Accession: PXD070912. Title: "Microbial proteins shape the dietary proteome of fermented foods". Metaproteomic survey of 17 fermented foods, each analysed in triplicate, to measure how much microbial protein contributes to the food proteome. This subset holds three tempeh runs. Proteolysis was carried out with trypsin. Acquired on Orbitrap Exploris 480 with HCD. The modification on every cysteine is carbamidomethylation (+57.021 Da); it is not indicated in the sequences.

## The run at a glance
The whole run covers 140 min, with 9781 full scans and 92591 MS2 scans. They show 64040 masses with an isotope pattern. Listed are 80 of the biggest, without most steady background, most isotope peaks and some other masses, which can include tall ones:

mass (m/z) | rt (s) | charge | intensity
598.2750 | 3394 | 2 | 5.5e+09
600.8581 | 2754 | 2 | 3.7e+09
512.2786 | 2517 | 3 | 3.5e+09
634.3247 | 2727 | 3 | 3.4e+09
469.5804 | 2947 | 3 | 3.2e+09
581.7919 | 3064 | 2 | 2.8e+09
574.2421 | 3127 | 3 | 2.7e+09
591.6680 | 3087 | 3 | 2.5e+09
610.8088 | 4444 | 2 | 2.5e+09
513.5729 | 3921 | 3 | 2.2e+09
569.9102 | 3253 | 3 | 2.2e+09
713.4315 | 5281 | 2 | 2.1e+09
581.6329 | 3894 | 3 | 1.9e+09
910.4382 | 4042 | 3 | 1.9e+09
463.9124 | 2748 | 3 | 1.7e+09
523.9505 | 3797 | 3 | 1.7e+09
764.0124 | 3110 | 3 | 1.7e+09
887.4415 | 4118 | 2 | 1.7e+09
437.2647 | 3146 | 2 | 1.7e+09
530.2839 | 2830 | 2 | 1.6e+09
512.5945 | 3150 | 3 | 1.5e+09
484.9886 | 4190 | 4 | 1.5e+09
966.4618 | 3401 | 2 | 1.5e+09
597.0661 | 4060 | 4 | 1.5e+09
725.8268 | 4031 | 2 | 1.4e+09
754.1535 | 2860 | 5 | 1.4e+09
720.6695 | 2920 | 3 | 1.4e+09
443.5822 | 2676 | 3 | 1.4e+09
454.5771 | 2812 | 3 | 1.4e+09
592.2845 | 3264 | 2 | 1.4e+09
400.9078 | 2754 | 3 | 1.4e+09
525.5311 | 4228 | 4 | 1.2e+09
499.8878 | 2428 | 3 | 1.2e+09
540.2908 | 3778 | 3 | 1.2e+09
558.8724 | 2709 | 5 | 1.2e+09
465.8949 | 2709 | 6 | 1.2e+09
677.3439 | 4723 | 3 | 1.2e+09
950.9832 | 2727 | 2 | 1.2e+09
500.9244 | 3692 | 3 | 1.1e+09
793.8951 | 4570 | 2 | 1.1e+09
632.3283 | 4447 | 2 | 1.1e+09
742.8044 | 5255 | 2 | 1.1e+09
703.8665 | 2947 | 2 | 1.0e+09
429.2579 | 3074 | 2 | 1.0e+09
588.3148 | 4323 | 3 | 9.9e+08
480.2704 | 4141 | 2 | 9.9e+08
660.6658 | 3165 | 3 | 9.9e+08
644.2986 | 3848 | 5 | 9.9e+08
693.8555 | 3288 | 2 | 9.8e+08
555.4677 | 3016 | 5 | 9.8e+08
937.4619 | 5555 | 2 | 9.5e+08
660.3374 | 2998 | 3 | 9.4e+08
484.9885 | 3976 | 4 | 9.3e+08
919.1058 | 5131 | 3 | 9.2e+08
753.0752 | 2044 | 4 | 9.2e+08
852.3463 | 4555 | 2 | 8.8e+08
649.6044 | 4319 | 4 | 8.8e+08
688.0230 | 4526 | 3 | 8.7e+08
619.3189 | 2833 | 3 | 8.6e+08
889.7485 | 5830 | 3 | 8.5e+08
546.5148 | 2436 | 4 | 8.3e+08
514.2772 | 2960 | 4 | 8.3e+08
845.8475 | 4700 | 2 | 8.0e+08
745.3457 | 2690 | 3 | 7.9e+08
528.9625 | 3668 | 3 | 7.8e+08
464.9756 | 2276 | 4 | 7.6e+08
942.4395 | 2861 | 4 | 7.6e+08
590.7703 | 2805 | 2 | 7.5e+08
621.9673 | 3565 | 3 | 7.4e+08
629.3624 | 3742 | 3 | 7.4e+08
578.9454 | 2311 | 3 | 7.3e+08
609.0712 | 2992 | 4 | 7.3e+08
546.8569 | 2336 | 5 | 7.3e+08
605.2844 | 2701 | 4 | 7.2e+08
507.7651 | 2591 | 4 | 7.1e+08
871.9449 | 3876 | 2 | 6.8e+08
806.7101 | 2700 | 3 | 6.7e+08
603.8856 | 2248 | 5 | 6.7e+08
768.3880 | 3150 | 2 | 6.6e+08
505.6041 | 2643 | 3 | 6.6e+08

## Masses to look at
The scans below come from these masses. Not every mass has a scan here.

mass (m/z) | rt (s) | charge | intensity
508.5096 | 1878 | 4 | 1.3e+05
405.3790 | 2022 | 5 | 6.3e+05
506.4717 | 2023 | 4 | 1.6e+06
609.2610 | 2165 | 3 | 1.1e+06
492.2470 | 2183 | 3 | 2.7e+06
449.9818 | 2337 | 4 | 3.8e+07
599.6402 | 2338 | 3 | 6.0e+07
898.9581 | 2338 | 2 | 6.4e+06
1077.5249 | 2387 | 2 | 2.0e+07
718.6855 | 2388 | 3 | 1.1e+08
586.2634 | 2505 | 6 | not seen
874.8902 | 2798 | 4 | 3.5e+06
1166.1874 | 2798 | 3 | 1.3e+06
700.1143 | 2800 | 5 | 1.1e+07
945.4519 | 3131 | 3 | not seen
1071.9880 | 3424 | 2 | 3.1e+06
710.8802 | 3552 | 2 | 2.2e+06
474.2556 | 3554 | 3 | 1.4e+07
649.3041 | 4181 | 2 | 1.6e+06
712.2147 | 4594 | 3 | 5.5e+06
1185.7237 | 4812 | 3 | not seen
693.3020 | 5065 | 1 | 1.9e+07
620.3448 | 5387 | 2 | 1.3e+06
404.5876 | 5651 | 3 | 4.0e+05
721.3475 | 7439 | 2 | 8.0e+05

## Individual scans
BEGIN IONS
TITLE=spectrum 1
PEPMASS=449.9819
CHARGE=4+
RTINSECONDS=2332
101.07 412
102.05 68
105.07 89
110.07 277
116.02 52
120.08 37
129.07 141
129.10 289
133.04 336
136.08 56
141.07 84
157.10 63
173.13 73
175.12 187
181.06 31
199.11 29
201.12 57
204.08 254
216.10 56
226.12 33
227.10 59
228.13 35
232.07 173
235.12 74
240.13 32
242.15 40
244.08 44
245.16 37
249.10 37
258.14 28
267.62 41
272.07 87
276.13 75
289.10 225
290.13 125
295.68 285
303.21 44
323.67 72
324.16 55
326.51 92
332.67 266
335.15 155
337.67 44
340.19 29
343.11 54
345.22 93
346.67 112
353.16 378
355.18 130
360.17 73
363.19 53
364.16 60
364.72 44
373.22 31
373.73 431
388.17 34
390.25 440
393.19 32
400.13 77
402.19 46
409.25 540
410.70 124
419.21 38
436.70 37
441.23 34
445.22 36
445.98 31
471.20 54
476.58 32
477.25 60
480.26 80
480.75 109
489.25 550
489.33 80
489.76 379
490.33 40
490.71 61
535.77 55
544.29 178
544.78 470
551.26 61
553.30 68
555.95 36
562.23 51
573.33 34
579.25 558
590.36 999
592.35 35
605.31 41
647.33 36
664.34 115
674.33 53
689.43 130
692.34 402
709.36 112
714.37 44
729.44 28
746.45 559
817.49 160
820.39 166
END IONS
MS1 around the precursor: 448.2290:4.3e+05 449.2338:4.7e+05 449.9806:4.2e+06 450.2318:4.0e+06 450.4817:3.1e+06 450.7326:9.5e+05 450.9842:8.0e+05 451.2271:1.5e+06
Candidate peptides:
1) SQHPELQCAGVTVSKR (prob. 99%)
Labelled peaks: 101.07 imm. Q, 102.05 imm. E, 110.07 imm. H, 129.07 AG internal, 129.10 GV-CO internal, 133.04 imm. C(cam), 157.10 GV internal, 173.13 VT-CO internal, 175.12 y1+, 199.11 PE-CO internal, 201.12 VT internal, 204.08 CA-CO internal, 216.10 b2+, 227.10 PE internal, 228.13 AGV internal, 232.07 CA internal, 235.12 HP internal, 240.13 GVT-H2O internal, 242.15 LQ internal, 245.16 y4++, 258.14 GVT internal, 289.10 QC internal, 290.13 b5++, 295.68 y5++, 303.21 y2+, 326.51 y9+++, 335.15 b3-H2O+, 337.67 b6-H2O++, 340.19 PEL internal, 345.22 y6++, 346.67 b6++, 353.16 b3+, 364.16 HPE internal, 364.72 y7-H2O++, 373.22 y3-NH3+, 373.73 y7++, 390.25 y3+, 402.19 b7-NH3++, 409.25 y8++, 410.70 b7++, 480.26 y9-H2O++, 480.75 y9-NH3++, 544.29 y10-H2O++, 544.78 y10-NH3++, 551.26 a5+, 562.23 b5-NH3+, 573.33 y5-NH3+, 579.25 b5+, 590.36 y5+, 664.34 a6+, 674.33 b6-H2O+, 689.43 y6+, 692.34 b6+, 714.37 y13-NH3++, 746.45 y7+, 817.49 y8+, 820.39 b7+

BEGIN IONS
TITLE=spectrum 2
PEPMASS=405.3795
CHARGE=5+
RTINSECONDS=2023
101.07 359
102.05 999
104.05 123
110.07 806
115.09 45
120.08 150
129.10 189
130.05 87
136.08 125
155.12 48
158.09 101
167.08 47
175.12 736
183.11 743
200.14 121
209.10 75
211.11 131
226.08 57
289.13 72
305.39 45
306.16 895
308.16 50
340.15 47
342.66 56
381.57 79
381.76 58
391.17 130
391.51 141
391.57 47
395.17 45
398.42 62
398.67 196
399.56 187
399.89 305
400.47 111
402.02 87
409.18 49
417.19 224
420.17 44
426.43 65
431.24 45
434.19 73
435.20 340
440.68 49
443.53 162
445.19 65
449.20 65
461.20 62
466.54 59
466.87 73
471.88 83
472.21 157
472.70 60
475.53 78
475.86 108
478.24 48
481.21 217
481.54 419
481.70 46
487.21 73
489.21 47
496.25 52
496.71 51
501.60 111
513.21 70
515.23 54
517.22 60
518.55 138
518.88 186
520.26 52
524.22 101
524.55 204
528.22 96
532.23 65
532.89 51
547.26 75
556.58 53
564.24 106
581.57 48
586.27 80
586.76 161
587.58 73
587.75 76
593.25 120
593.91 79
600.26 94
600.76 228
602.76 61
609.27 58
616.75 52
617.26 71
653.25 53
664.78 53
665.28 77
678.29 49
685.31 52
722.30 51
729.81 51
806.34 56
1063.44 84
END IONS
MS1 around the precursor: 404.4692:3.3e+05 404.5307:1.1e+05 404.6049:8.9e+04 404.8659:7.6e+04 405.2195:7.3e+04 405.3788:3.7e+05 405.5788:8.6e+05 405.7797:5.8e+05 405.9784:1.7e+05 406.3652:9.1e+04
Candidate peptides:
1) QVEAHHFCAHQNEEMR (prob. 99%)
Labelled peaks: 101.07 a1+, 102.05 imm. E, 104.05 imm. M, 110.07 imm. H, 120.08 imm. F, 158.09 y1-NH3+, 175.12 y1+, 200.14 a2+, 209.10 y3-H2O++, 211.11 b2-NH3+, 289.13 y2-NH3+, 306.16 y2+, 340.15 b3-NH3+, 342.66 b6-H2O++, 417.19 y3-H2O+, 435.20 y3+, 449.20 b11+++, 472.21 y7++, 487.21 b12+++, 496.71 b8-NH3++, 532.23 b9-NH3++, 547.26 b5-H2O+, 564.24 y4+, 587.75 y9++, 600.26 b10-H2O++, 600.76 b10-NH3++, 609.27 b10++, 664.78 b11-NH3++, 665.28 b11-NH3++ M+1, 678.29 y5+, 685.31 b6-NH3+, 729.81 y11++, 806.34 y6+, 1063.44 b9-NH3+

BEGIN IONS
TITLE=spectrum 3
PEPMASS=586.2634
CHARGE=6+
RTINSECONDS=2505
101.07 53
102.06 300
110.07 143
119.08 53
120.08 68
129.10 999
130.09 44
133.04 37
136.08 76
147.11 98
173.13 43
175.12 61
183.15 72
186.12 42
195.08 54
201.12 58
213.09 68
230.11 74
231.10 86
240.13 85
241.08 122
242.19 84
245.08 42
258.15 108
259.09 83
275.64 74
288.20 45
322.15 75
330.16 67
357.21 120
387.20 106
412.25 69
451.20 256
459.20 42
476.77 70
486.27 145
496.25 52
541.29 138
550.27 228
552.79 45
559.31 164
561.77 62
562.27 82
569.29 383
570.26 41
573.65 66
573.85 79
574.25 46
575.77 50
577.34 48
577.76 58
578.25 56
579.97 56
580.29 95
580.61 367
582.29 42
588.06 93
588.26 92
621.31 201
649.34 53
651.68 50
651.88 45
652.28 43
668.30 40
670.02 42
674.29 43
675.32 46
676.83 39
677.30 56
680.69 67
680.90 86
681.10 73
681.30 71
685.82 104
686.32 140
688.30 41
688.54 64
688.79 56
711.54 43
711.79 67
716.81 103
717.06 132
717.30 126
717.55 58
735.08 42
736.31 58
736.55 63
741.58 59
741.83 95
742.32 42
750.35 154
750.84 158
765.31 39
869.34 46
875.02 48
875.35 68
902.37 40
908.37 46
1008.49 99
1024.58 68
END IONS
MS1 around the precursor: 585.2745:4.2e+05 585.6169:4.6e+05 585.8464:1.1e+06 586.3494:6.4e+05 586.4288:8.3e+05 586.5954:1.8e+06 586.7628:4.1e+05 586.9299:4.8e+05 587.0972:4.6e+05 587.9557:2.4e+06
Candidate peptides:
1) IKETVVGKDDDDDDDHGDGHGGLKDDDVVEM[Oxidation]R (prob. 90%)
Labelled peaks: 102.06 imm. E, 110.07 imm. H, 175.12 y1+, 242.19 b2+, 275.64 y4++, 322.15 y2+, 387.20 y3-CH4SO+, 451.20 y3+, 476.77 b9-H2O++, 486.27 y4-CH4SO+, 550.27 y4+, 649.34 y5+, 675.32 y12++

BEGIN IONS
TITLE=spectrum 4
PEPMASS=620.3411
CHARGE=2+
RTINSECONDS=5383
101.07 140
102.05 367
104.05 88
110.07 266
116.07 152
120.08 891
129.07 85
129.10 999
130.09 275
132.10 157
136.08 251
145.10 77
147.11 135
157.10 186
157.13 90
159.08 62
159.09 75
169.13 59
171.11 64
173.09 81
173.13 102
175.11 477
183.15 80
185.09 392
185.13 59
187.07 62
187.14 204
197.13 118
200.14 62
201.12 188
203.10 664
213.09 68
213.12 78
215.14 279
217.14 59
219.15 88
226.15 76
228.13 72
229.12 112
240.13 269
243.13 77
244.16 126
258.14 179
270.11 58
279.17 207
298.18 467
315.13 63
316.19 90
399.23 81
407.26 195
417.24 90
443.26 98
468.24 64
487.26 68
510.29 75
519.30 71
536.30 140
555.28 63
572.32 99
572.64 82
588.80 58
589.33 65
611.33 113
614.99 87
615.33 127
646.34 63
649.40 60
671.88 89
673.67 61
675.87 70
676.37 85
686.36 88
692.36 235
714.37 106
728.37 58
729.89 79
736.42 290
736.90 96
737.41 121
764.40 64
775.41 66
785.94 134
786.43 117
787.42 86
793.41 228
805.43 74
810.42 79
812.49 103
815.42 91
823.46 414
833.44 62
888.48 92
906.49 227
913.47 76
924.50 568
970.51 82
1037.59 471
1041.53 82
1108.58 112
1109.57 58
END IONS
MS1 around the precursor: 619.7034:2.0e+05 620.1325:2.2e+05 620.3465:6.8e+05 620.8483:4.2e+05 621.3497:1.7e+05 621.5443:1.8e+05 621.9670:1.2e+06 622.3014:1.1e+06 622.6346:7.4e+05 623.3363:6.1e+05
Candidate peptides:
1) TTLTSSIEKFL (prob. 90%)
Labelled peaks: 102.05 imm. E, 120.08 imm. F, 132.10 y1+, 173.13 SI-CO internal, 175.11 a2+, 185.09 b2-H2O+, 187.14 TL-CO internal, 197.13 TL-H2O internal, 201.12 SI internal, 203.10 b2+, 215.14 TL internal, 240.13 EK-H2O internal, 243.13 IE internal, 258.14 EK internal, 279.17 y2+, 298.18 b3-H2O+, 316.19 b3+, 399.23 b4-H2O+, 407.26 y3+, 417.24 b4+, 510.29 y9-H2O++, 519.30 y9++, 536.30 y4+, 736.42 y6+, 815.42 b8-H2O+, 823.46 y7+, 906.49 y8-H2O+, 924.50 y8+, 1037.59 y9+, 1108.58 b10+

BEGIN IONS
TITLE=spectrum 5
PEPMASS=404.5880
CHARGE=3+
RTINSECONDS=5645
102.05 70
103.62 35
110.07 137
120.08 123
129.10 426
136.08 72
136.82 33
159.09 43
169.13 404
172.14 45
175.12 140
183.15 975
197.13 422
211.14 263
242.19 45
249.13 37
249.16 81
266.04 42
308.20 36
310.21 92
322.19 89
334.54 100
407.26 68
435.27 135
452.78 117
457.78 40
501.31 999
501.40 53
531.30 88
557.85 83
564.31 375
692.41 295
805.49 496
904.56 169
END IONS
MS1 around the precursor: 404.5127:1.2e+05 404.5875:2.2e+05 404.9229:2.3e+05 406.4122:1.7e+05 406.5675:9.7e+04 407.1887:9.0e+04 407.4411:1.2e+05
Candidate peptides:
1) PIPVIKEIFR (prob. 35%)
2) PLPVLKEIFR (prob. 30%)
3) PIPVLKEIFR (prob. 30%)
Mass alone cannot separate the I and L versions.
Labelled peaks, taking the likeliest candidate: 102.05 imm. E, 120.08 imm. F, 169.13 PV-CO internal, 175.12 y1+, 183.15 a2+, 197.13 PV internal, 211.14 b2+, 242.19 IK internal, 308.20 b3+, 310.21 IPV internal, 322.19 y2+, 334.54 y8+++, 407.26 b4+, 435.27 y3+, 452.78 y7++, 501.31 y8++, 557.85 y9++, 564.31 y4+, 692.41 y5+, 805.49 y6+, 904.56 y7+

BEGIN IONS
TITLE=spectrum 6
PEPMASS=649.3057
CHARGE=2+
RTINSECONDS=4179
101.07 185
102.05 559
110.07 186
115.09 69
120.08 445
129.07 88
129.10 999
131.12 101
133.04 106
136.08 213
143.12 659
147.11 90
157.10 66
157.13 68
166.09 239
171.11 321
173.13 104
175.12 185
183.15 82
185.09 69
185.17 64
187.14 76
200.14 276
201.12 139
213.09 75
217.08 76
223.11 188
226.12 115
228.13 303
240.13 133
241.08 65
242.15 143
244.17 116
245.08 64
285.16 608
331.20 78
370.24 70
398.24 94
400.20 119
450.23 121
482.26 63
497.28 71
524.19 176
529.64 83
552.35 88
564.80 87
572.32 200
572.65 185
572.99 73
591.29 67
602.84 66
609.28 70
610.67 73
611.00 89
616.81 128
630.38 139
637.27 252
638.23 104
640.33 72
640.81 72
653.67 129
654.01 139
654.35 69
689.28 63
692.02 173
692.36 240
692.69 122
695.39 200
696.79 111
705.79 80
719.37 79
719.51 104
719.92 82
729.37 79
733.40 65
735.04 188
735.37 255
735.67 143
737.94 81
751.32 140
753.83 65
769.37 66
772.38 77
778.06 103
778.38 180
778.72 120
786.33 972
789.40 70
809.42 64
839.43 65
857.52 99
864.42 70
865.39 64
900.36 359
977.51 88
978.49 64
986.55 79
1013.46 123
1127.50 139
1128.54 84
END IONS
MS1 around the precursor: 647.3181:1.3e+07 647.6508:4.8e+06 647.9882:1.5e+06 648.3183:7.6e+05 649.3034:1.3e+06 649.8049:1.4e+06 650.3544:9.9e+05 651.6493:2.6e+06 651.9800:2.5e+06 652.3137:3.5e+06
Candidate peptides:
1) GINLNPCEHIM (prob. 99%)
Labelled peaks: 102.05 imm. E, 110.07 imm. H, 133.04 imm. C(cam), 143.12 a2+, 171.11 b2+, 285.16 b3+, 370.24 a4+, 398.24 b4+, 400.20 y3+, 524.19 PCEH internal, 637.27 PCEHI internal, 689.28 y5+, 769.37 b7+, 786.33 y6+, 900.36 y7+, 1013.46 y8+, 1127.50 y9+

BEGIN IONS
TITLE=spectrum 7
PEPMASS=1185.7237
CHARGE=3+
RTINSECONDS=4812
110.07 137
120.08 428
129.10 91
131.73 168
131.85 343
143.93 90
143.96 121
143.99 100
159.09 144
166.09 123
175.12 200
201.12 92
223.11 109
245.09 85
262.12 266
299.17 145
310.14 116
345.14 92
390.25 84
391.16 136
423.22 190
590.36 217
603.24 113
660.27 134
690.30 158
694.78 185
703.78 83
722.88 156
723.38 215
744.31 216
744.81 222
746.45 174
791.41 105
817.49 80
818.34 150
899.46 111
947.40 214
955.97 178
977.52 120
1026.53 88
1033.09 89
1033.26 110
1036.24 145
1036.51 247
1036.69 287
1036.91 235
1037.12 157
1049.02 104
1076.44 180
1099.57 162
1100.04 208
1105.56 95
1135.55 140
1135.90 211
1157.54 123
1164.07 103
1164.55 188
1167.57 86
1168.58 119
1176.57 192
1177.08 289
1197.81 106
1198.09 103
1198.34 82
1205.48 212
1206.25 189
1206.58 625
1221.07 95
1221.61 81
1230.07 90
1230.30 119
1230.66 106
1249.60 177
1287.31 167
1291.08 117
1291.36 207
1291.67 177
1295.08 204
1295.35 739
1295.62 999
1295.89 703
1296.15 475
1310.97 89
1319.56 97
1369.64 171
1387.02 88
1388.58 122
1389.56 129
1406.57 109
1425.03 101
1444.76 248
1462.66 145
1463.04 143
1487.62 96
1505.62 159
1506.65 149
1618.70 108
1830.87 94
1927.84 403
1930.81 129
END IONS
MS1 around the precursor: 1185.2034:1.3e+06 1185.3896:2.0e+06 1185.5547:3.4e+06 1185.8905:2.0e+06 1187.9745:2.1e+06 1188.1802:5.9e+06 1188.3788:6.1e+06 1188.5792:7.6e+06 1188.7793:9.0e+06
Candidate peptides: unknown

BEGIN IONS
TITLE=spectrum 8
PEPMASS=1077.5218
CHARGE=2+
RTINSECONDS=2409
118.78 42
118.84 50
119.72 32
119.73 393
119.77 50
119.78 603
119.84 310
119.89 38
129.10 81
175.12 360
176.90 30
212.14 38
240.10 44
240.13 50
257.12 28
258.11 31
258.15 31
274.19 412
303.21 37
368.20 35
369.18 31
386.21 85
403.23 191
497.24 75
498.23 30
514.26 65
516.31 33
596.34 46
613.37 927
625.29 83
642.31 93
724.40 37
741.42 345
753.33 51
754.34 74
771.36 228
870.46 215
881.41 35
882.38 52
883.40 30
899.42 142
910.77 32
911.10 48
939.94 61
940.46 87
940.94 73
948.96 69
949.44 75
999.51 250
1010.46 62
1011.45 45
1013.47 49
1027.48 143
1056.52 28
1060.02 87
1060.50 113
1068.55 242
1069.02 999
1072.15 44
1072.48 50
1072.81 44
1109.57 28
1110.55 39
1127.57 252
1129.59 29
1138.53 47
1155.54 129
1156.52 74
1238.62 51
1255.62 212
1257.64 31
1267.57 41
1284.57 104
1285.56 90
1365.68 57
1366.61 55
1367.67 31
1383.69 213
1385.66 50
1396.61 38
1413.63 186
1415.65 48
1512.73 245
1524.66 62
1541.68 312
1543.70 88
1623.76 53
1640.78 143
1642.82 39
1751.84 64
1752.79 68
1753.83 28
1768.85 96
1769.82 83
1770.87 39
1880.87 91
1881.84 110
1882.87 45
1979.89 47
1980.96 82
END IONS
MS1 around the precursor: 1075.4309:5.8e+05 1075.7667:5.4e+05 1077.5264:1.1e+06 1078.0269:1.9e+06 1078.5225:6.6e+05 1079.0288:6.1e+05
Candidate peptides:
1) KEQQQEQQQEEQPLEVR (prob. 99%)
Labelled peaks: 175.12 y1+, 240.10 EQ-H2O internal, 240.13 b2-H2O+, 257.12 QQ internal, 258.11 EQ internal, 258.15 b2+, 274.19 y2+, 368.20 b3-H2O+, 369.18 b3-NH3+, 386.21 b3+, 403.23 y3+, 497.24 b4-NH3+, 514.26 b4+, 516.31 y4+, 596.34 y5-NH3+, 613.37 y5+, 625.29 b5-NH3+, 642.31 b5+, 724.40 y6-NH3+, 741.42 y6+, 754.34 b6-NH3+, 771.36 b6+, 870.46 y7+, 881.41 b7-H2O+, 882.38 b7-NH3+, 899.42 b7+, 939.94 y15-H2O++, 940.94 b15++, 948.96 y15++, 999.51 y8+, 1010.46 b8-NH3+, 1013.47 y16++, 1027.48 b8+, 1069.02 precursor-NH3++, 1109.57 y9-H2O+, 1110.55 y9-NH3+, 1127.57 y9+, 1138.53 b9-NH3+, 1155.54 b9+, 1238.62 y10-NH3+, 1255.62 y10+, 1267.57 b10-NH3+, 1284.57 b10+, 1365.68 y11-H2O+, 1383.69 y11+, 1396.61 b11-NH3+, 1413.63 b11+, 1512.73 y12+, 1524.66 b12-NH3+, 1541.68 b12+, 1623.76 y13-NH3+, 1640.78 y13+, 1751.84 b14+, 1768.85 y14+, 1880.87 b15+

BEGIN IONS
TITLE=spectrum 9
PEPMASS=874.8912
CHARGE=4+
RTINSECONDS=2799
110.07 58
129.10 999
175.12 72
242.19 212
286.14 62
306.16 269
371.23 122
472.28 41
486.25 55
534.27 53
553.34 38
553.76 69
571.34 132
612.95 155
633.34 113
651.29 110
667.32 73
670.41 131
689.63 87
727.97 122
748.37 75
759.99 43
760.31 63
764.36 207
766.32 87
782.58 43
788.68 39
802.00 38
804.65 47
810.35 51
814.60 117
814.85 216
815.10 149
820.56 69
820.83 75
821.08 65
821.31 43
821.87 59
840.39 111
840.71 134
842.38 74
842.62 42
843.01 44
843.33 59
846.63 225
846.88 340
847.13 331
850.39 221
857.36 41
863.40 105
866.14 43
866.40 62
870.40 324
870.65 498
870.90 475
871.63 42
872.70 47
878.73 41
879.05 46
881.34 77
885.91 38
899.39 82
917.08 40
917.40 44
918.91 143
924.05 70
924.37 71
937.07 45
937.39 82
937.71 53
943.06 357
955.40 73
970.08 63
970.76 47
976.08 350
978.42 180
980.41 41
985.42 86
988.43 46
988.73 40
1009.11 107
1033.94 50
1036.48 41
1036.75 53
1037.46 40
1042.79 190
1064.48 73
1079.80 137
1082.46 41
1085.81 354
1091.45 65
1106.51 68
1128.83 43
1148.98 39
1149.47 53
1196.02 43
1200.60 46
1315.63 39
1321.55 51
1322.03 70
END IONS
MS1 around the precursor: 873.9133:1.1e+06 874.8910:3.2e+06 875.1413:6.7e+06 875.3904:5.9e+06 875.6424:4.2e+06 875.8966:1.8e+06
Against scan 3, this peptide measures about 16.00 Da lighter. The peaks in common include scan 3's b2+ and y1+. Moved by the same mass, divided by the ion's charge: scan 3's y2+ to 306.16, y4+ to 534.27, y5+ to 633.34, y12++ to 667.32.
Candidate peptides:
1) IKETVVGKDDDDDDDHGDGHGGLKDDDVVEMR (prob. 99%)
Labelled peaks: 110.07 imm. H, 175.12 y1+, 242.19 b2+, 306.16 y2+, 371.23 b3+, 472.28 b4+, 534.27 y4+, 553.34 b5-H2O+, 553.76 y9++, 571.34 b5+, 612.95 y17+++, 633.34 y5+, 651.29 y18+++, 667.32 y12++, 670.41 b6+, 689.63 y19+++, 727.97 y20+++, 748.37 y6+, 759.99 b22+++, 764.36 y14++, 766.32 y21+++, 804.65 y22+++, 821.87 y15++, 840.39 b24+++, 843.01 y23+++, 850.39 y16++, 863.40 y7+, 870.40 precursor-H2O++++, 870.65 precursor-NH3++++, 870.90 precursor-NH3++++ M+1, 878.73 b25+++, 881.34 y24+++, 899.39 b16++, 917.08 b26+++, 918.91 y17++, 924.05 y25+++, 943.06 y26+++, 955.40 b27+++, 976.08 y27+++, 978.42 y8+, 985.42 b18++, 988.43 b28+++, 1009.11 y28+++, 1033.94 y19++, 1042.79 y29+++, 1064.48 b30+++, 1082.46 b20++, 1085.81 y30+++, 1091.45 y20++, 1106.51 y9+, 1148.98 y21++, 1196.02 b23++, 1200.60 b11+, 1315.63 b12+

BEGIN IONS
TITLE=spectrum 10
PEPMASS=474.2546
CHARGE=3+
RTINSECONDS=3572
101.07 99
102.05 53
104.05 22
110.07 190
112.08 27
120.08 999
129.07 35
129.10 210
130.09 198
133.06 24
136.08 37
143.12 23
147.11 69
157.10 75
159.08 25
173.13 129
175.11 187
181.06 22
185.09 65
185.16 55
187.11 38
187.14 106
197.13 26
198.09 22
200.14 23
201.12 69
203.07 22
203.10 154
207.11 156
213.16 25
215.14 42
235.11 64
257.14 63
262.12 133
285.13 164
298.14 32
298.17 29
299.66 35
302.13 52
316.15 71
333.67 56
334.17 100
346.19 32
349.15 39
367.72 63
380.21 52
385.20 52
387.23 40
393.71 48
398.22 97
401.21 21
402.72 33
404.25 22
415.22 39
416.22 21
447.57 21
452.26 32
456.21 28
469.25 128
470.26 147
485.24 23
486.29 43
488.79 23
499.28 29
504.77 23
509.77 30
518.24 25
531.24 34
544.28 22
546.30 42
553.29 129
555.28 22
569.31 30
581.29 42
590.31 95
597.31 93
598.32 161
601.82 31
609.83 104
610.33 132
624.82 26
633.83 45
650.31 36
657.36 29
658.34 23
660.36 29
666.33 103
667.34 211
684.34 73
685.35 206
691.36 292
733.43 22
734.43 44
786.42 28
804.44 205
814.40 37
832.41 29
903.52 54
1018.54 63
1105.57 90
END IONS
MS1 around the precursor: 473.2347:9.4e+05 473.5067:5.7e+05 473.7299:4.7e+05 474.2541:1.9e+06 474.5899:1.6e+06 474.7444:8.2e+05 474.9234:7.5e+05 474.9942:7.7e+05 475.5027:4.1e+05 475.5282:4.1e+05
Candidate peptides:
1) TTLSDVLTDAKEK (prob. 99%)
Labelled peaks: 102.05 imm. E, 129.10 y1-H2O+, 130.09 y1-NH3+, 147.11 y1+, 175.11 a2+, 185.09 b2-H2O+, 203.10 b2+, 298.14 LSD-H2O internal, 298.17 b3-H2O+, 302.13 SDV internal, 316.15 LSD internal, 346.19 y6++, 387.23 y3-NH3+, 402.72 y7++, 404.25 y3+, 415.22 LSDV internal, 416.22 TDAK internal, 452.26 y8++, 509.77 y9++, 518.24 b5+, 544.28 y10-H2O++, 553.29 y10++, 590.31 y5+, 609.83 y11++, 610.33 y11++ M+1, 660.36 y12++, 691.36 y6+, 786.42 y7-H2O+, 804.44 y7+, 903.52 y8+, 1018.54 y9+, 1105.57 y10+

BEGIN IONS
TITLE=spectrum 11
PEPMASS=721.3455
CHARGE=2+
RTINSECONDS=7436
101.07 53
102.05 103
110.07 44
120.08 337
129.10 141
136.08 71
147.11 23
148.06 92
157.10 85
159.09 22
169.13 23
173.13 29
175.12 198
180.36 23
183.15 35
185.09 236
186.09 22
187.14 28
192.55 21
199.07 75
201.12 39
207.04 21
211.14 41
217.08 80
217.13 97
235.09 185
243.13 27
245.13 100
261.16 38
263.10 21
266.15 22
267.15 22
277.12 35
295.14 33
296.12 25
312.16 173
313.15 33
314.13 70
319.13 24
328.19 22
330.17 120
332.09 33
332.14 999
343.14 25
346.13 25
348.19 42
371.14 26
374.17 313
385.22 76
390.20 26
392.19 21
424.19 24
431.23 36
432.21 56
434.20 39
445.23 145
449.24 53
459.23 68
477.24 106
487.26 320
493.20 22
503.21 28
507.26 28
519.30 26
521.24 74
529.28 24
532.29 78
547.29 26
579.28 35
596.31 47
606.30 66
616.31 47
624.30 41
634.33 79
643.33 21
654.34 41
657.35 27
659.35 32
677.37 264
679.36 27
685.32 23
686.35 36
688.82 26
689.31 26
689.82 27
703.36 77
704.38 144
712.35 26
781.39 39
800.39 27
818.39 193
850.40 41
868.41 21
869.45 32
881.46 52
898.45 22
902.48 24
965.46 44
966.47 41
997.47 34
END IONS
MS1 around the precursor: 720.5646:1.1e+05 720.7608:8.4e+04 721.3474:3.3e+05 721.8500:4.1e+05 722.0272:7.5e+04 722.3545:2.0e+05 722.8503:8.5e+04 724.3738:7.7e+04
Candidate peptides:
1) ESLFFPFELPSE (prob. 99%)
Labelled peaks: 102.05 a1+, 120.08 imm. F, 148.06 y1+, 157.10 PS-CO internal, 173.13 SL-CO internal, 183.15 LP-CO internal, 185.09 PS internal, 199.07 b2-H2O+, 201.12 SL internal, 211.14 LP internal, 217.08 b2+, 217.13 FP-CO internal, 235.09 y2+, 243.13 EL internal, 245.13 FP internal, 261.16 LF internal, 267.15 FF-CO internal, 277.12 FE internal, 295.14 FF internal, 312.16 b3-H2O+, 314.13 y3-H2O+, 330.17 b3+, 332.14 y3+, 348.19 SLF internal, 374.17 PFE internal, 390.20 FEL internal, 445.23 y4+, 449.24 a4+, 459.23 b4-H2O+, 477.24 b4+, 487.26 PFEL internal, 521.24 FPFE internal, 596.31 a5+, 624.30 b5+, 712.35 precursor-H2O++, 800.39 y7-H2O+, 818.39 y7+, 868.41 b7+, 965.46 y8+, 997.47 b8+

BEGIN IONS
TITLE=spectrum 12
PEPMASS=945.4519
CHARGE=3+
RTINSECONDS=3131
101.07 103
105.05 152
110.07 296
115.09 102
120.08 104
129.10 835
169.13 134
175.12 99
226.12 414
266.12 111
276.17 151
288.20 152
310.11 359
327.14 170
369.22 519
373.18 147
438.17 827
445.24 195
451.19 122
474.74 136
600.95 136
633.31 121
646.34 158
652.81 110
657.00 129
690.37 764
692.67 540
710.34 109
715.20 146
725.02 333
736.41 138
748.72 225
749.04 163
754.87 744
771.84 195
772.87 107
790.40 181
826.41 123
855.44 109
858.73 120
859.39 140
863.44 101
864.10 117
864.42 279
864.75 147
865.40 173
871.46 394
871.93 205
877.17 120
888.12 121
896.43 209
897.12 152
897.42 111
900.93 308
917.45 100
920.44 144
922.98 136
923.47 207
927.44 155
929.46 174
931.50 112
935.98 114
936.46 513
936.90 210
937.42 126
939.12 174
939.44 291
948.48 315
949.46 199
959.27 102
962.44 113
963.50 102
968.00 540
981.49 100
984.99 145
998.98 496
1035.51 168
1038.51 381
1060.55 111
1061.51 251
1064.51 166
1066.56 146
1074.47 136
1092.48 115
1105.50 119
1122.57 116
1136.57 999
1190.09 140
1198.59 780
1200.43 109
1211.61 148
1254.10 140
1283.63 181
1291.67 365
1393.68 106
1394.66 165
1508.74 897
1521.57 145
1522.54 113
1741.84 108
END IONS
Candidate peptides:
1) DGHQPGWQSVPTHDPQVQDAANHAIK at M+1 (prob. 60%)
Labelled peaks: 101.07 imm. Q, 110.07 imm. H, 129.10 y1-H2O+, 310.11 b3+, 438.17 b4+, 646.34 y12++, 771.84 b14++, 939.12 precursor-H2O+++, 939.44 precursor-NH3+++, 1066.56 y10+, 1074.47 b10-H2O+, 1092.48 b10+, 1198.59 y22++, 1254.10 y23-NH3++, 1291.67 y12+, 1741.84 y16+

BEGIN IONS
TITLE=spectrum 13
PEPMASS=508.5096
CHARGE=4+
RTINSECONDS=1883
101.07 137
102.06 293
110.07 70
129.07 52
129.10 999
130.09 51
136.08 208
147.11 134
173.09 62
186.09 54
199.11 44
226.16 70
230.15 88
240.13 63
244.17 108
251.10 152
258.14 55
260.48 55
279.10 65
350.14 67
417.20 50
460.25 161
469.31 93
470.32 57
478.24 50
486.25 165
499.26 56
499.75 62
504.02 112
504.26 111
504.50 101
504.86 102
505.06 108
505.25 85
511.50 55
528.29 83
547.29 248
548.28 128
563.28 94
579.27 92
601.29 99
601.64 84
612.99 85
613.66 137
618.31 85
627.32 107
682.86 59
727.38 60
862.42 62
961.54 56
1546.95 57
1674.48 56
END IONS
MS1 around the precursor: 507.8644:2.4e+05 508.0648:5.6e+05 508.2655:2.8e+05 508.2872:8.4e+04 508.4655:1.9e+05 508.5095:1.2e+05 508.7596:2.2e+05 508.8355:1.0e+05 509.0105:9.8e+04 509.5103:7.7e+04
Candidate peptides:
1) TKDYAAQKTKDYASGGAQK (prob. 99%)
Labelled peaks: 101.07 imm. Q, 129.10 y1-H2O+, 130.09 y1-NH3+, 136.08 imm. Y, 147.11 y1+, 173.09 b3++, 186.09 GGA internal, 230.15 b2+, 258.14 y2-NH3+, 350.14 DYA internal, 460.25 y5+, 504.26 b9++, 547.29 y6+, 563.28 y11++, 579.27 b5+, 601.29 y17+++, 618.31 y7+, 627.32 y12++

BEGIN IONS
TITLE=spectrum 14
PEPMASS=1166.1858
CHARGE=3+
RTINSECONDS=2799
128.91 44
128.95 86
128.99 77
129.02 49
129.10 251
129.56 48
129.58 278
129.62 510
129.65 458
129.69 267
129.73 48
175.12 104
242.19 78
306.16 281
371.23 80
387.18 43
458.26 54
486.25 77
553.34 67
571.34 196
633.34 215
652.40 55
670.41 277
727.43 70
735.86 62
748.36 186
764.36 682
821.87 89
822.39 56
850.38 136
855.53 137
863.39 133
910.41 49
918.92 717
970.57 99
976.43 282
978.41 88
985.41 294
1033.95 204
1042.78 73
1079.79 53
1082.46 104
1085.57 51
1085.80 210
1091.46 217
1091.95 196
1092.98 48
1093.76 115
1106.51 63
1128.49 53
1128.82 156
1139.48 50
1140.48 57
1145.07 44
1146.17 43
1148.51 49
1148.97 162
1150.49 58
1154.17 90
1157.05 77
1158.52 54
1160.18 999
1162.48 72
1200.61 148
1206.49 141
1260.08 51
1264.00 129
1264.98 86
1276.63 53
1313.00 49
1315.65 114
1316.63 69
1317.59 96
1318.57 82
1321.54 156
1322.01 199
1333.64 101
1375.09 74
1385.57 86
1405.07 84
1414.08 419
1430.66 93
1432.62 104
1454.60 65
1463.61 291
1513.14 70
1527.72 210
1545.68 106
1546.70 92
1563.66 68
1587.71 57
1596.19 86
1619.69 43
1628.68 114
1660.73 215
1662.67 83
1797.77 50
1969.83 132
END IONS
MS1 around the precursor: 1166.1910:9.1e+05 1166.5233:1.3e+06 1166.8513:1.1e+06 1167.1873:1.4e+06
Same neutral mass as scan 9, in a different charge state and at about the same time. Recurring here: that scan's y9+, y14++, y15++, y16++, y17++, y19++, y20++ and y21++.
Candidate peptides:
1) IKETVVGKDDDDDDDHGDGHGGLKDDDVVEMR (prob. 99%)
Labelled peaks: 175.12 y1+, 242.19 b2+, 306.16 y2+, 371.23 b3+, 458.26 KETV internal, 553.34 b5-H2O+, 571.34 b5+, 633.34 y5+, 652.40 b6-H2O+, 670.41 b6+, 727.43 b7+, 735.86 y13++, 748.36 y6+, 764.36 y14++, 821.87 y15++, 850.38 y16++, 855.53 b8+, 863.39 y7+, 910.41 y17-NH3++, 918.92 y17++, 970.57 b9+, 976.43 y18++, 978.41 y8+, 985.41 b18++, 1033.95 y19++, 1082.46 b20++, 1085.57 b10+, 1091.46 y20++, 1106.51 y9+, 1128.49 y31+++, 1128.82 y31+++ M+1, 1139.48 b22++, 1148.97 y21++, 1160.18 precursor-H2O+++, 1200.61 b11+, 1206.49 y22++, 1260.08 b24++, 1264.00 y23++, 1276.63 y11+, 1313.00 y24-NH3++, 1315.65 b12+, 1316.63 y12-NH3+, 1317.59 b25++, 1333.64 y12+, 1375.09 b26++, 1385.57 y25++, 1405.07 y26-H2O++, 1414.08 y26++, 1430.66 b13+, 1432.62 b27++, 1454.60 y27-H2O++, 1463.61 y27++, 1513.14 y28++, 1527.72 y14+, 1545.68 b14+, 1563.66 y29++, 1587.71 b30-NH3++, 1596.19 b30++, 1619.69 y30-NH3++, 1660.73 b15+, 1797.77 b16+, 1969.83 b18+

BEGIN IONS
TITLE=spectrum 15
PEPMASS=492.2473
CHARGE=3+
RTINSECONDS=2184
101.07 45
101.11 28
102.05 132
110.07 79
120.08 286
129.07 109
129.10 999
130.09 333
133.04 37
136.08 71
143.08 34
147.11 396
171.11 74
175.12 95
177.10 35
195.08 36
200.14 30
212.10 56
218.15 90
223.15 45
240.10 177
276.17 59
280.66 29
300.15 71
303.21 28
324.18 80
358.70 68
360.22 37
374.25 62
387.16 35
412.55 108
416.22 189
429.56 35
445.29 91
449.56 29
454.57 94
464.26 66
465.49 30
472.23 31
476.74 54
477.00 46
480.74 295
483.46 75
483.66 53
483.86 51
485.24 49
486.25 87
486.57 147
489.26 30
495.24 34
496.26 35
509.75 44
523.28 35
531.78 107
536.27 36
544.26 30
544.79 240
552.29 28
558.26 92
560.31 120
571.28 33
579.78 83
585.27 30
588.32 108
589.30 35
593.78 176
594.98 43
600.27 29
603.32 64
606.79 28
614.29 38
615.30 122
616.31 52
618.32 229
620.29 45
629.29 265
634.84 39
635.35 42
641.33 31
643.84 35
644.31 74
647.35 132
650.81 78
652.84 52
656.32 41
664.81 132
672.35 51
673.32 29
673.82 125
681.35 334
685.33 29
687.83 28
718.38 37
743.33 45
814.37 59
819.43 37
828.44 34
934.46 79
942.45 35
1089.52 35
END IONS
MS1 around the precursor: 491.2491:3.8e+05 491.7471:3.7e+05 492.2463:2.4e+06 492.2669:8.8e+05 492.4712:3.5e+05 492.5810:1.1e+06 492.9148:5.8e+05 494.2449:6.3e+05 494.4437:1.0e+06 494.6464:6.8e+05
Candidate peptides:
1) [Gln->pyro-Glu]-QQFKEDRAEAAAK (prob. 99%)
Labelled peaks: 101.07 imm. Q, 101.11 imm. K, 102.05 imm. E, 120.08 imm. F, 129.10 y1-H2O+, 130.09 y1-NH3+, 143.08 AA internal, 147.11 y1+, 200.14 y2-H2O+, 212.10 a2+, 218.15 y2+, 240.10 b2+, 276.17 FK internal, 358.70 y7++, 360.22 y4+, 387.16 b3+, 412.55 y11+++, 416.22 y8++, 480.74 y9++, 486.57 precursor-NH3+++, 489.26 y5+, 536.27 y10-NH3++, 544.79 y10++, 558.26 b9++, 593.78 b10++, 616.31 a5+, 618.32 y11++, 620.29 b11-H2O++, 629.29 b11++, 644.31 b5+, 664.81 b12++, 942.45 y9-H2O+
Further peaks fit a co-eluting peptide: LGELKDTASDAAKR (3+, m/z 492.27): 171.11 b2+, 175.12 y1+, 300.15 b3+, 303.21 y2+, 374.25 y3+, 445.29 y4+, 560.31 y5+, 647.35 y6+, 718.38 y7+, 819.43 y8+, 828.44 b8+, 934.46 y9+

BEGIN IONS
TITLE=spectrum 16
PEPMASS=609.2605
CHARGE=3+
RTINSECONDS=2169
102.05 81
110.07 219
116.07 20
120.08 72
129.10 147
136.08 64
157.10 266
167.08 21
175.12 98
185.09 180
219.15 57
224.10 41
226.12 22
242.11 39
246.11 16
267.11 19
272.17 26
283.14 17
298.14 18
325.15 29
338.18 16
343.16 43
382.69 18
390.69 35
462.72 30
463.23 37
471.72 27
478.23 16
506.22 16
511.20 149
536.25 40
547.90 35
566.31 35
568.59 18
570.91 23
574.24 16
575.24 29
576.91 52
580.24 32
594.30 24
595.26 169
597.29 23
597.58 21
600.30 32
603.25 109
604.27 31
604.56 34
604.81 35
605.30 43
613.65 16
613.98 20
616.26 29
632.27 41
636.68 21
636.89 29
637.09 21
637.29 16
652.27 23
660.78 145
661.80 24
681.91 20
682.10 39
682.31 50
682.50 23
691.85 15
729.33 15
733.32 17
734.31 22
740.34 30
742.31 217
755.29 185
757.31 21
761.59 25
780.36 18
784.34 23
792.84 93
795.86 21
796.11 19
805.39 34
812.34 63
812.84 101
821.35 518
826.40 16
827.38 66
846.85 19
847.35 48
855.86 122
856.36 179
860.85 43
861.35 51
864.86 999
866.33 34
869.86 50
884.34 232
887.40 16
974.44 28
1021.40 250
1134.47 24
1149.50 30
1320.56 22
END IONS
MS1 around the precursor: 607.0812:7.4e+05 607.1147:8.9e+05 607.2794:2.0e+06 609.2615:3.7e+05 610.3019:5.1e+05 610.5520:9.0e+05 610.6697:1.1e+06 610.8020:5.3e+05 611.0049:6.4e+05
Candidate peptides:
1) PSGTYGNKHECPCYR (prob. 99%)
Labelled peaks: 102.05 imm. E, 110.07 imm. H, 136.08 imm. Y, 157.10 a2+, 167.08 b2-H2O+, 175.12 y1+, 185.09 b2+, 224.10 b3-H2O+, 242.11 b3+, 246.11 SGT internal, 267.11 HE internal, 298.14 y4++, 325.15 b4-H2O+, 338.18 y2+, 343.16 b4+, 462.72 b9-H2O++, 471.72 b9++, 478.23 a5+, 506.22 b5+, 511.20 y7++, 536.25 b10++, 547.90 y13+++, 576.91 y14+++, 595.26 y4+, 616.26 b11++, 632.27 y9++, 652.27 y10-NH3++, 660.78 y10++, 742.31 y11++, 755.29 y5+, 792.84 y12++, 805.39 b8+, 812.34 y13-H2O++, 812.84 y13-NH3++, 821.35 y13++, 855.86 y14-H2O++, 856.36 y14-NH3++, 864.86 y14++, 866.33 y6-H2O+, 884.34 y6+, 1021.40 y7+, 1149.50 y8+, 1320.56 y10+

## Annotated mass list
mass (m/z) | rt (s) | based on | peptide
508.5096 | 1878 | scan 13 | TKDYAAQKTKDYASGGAQK
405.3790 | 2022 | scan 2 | QVEAHHFCAHQNEEMR
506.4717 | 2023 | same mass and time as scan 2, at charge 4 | QVEAHHFCAHQNEEMR
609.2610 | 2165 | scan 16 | PSGTYGNKHECPCYR
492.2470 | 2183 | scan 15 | [Gln->pyro-Glu]-QQFKEDRAEAAAK
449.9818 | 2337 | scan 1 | SQHPELQCAGVTVSKR
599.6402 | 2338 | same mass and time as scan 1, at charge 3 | SQHPELQCAGVTVSKR
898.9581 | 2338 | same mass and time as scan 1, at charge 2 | SQHPELQCAGVTVSKR
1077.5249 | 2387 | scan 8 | KEQQQEQQQEEQPLEVR
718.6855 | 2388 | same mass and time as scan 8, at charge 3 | KEQQQEQQQEEQPLEVR
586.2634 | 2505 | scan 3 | IKETVVGKDDDDDDDHGDGHGGLKDDDVVEM[Oxidation]R
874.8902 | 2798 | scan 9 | IKETVVGKDDDDDDDHGDGHGGLKDDDVVEMR
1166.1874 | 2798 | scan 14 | IKETVVGKDDDDDDDHGDGHGGLKDDDVVEMR
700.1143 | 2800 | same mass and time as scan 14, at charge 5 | IKETVVGKDDDDDDDHGDGHGGLKDDDVVEMR
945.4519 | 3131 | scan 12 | DGHQPGWQSVPTHDPQVQDAANHAIK at M+1 (uncertain)
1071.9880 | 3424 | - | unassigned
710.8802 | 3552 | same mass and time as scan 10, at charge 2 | TTLSDVLTDAKEK
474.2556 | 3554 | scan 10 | TTLSDVLTDAKEK
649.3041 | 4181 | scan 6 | GINLNPCEHIM
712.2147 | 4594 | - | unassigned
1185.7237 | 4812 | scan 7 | unassigned
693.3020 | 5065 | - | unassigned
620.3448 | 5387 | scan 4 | TTLTSSIEKFL
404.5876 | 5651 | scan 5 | PIPVIKEIFR (I or L uncertain)
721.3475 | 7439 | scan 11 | ESLFFPFELPSE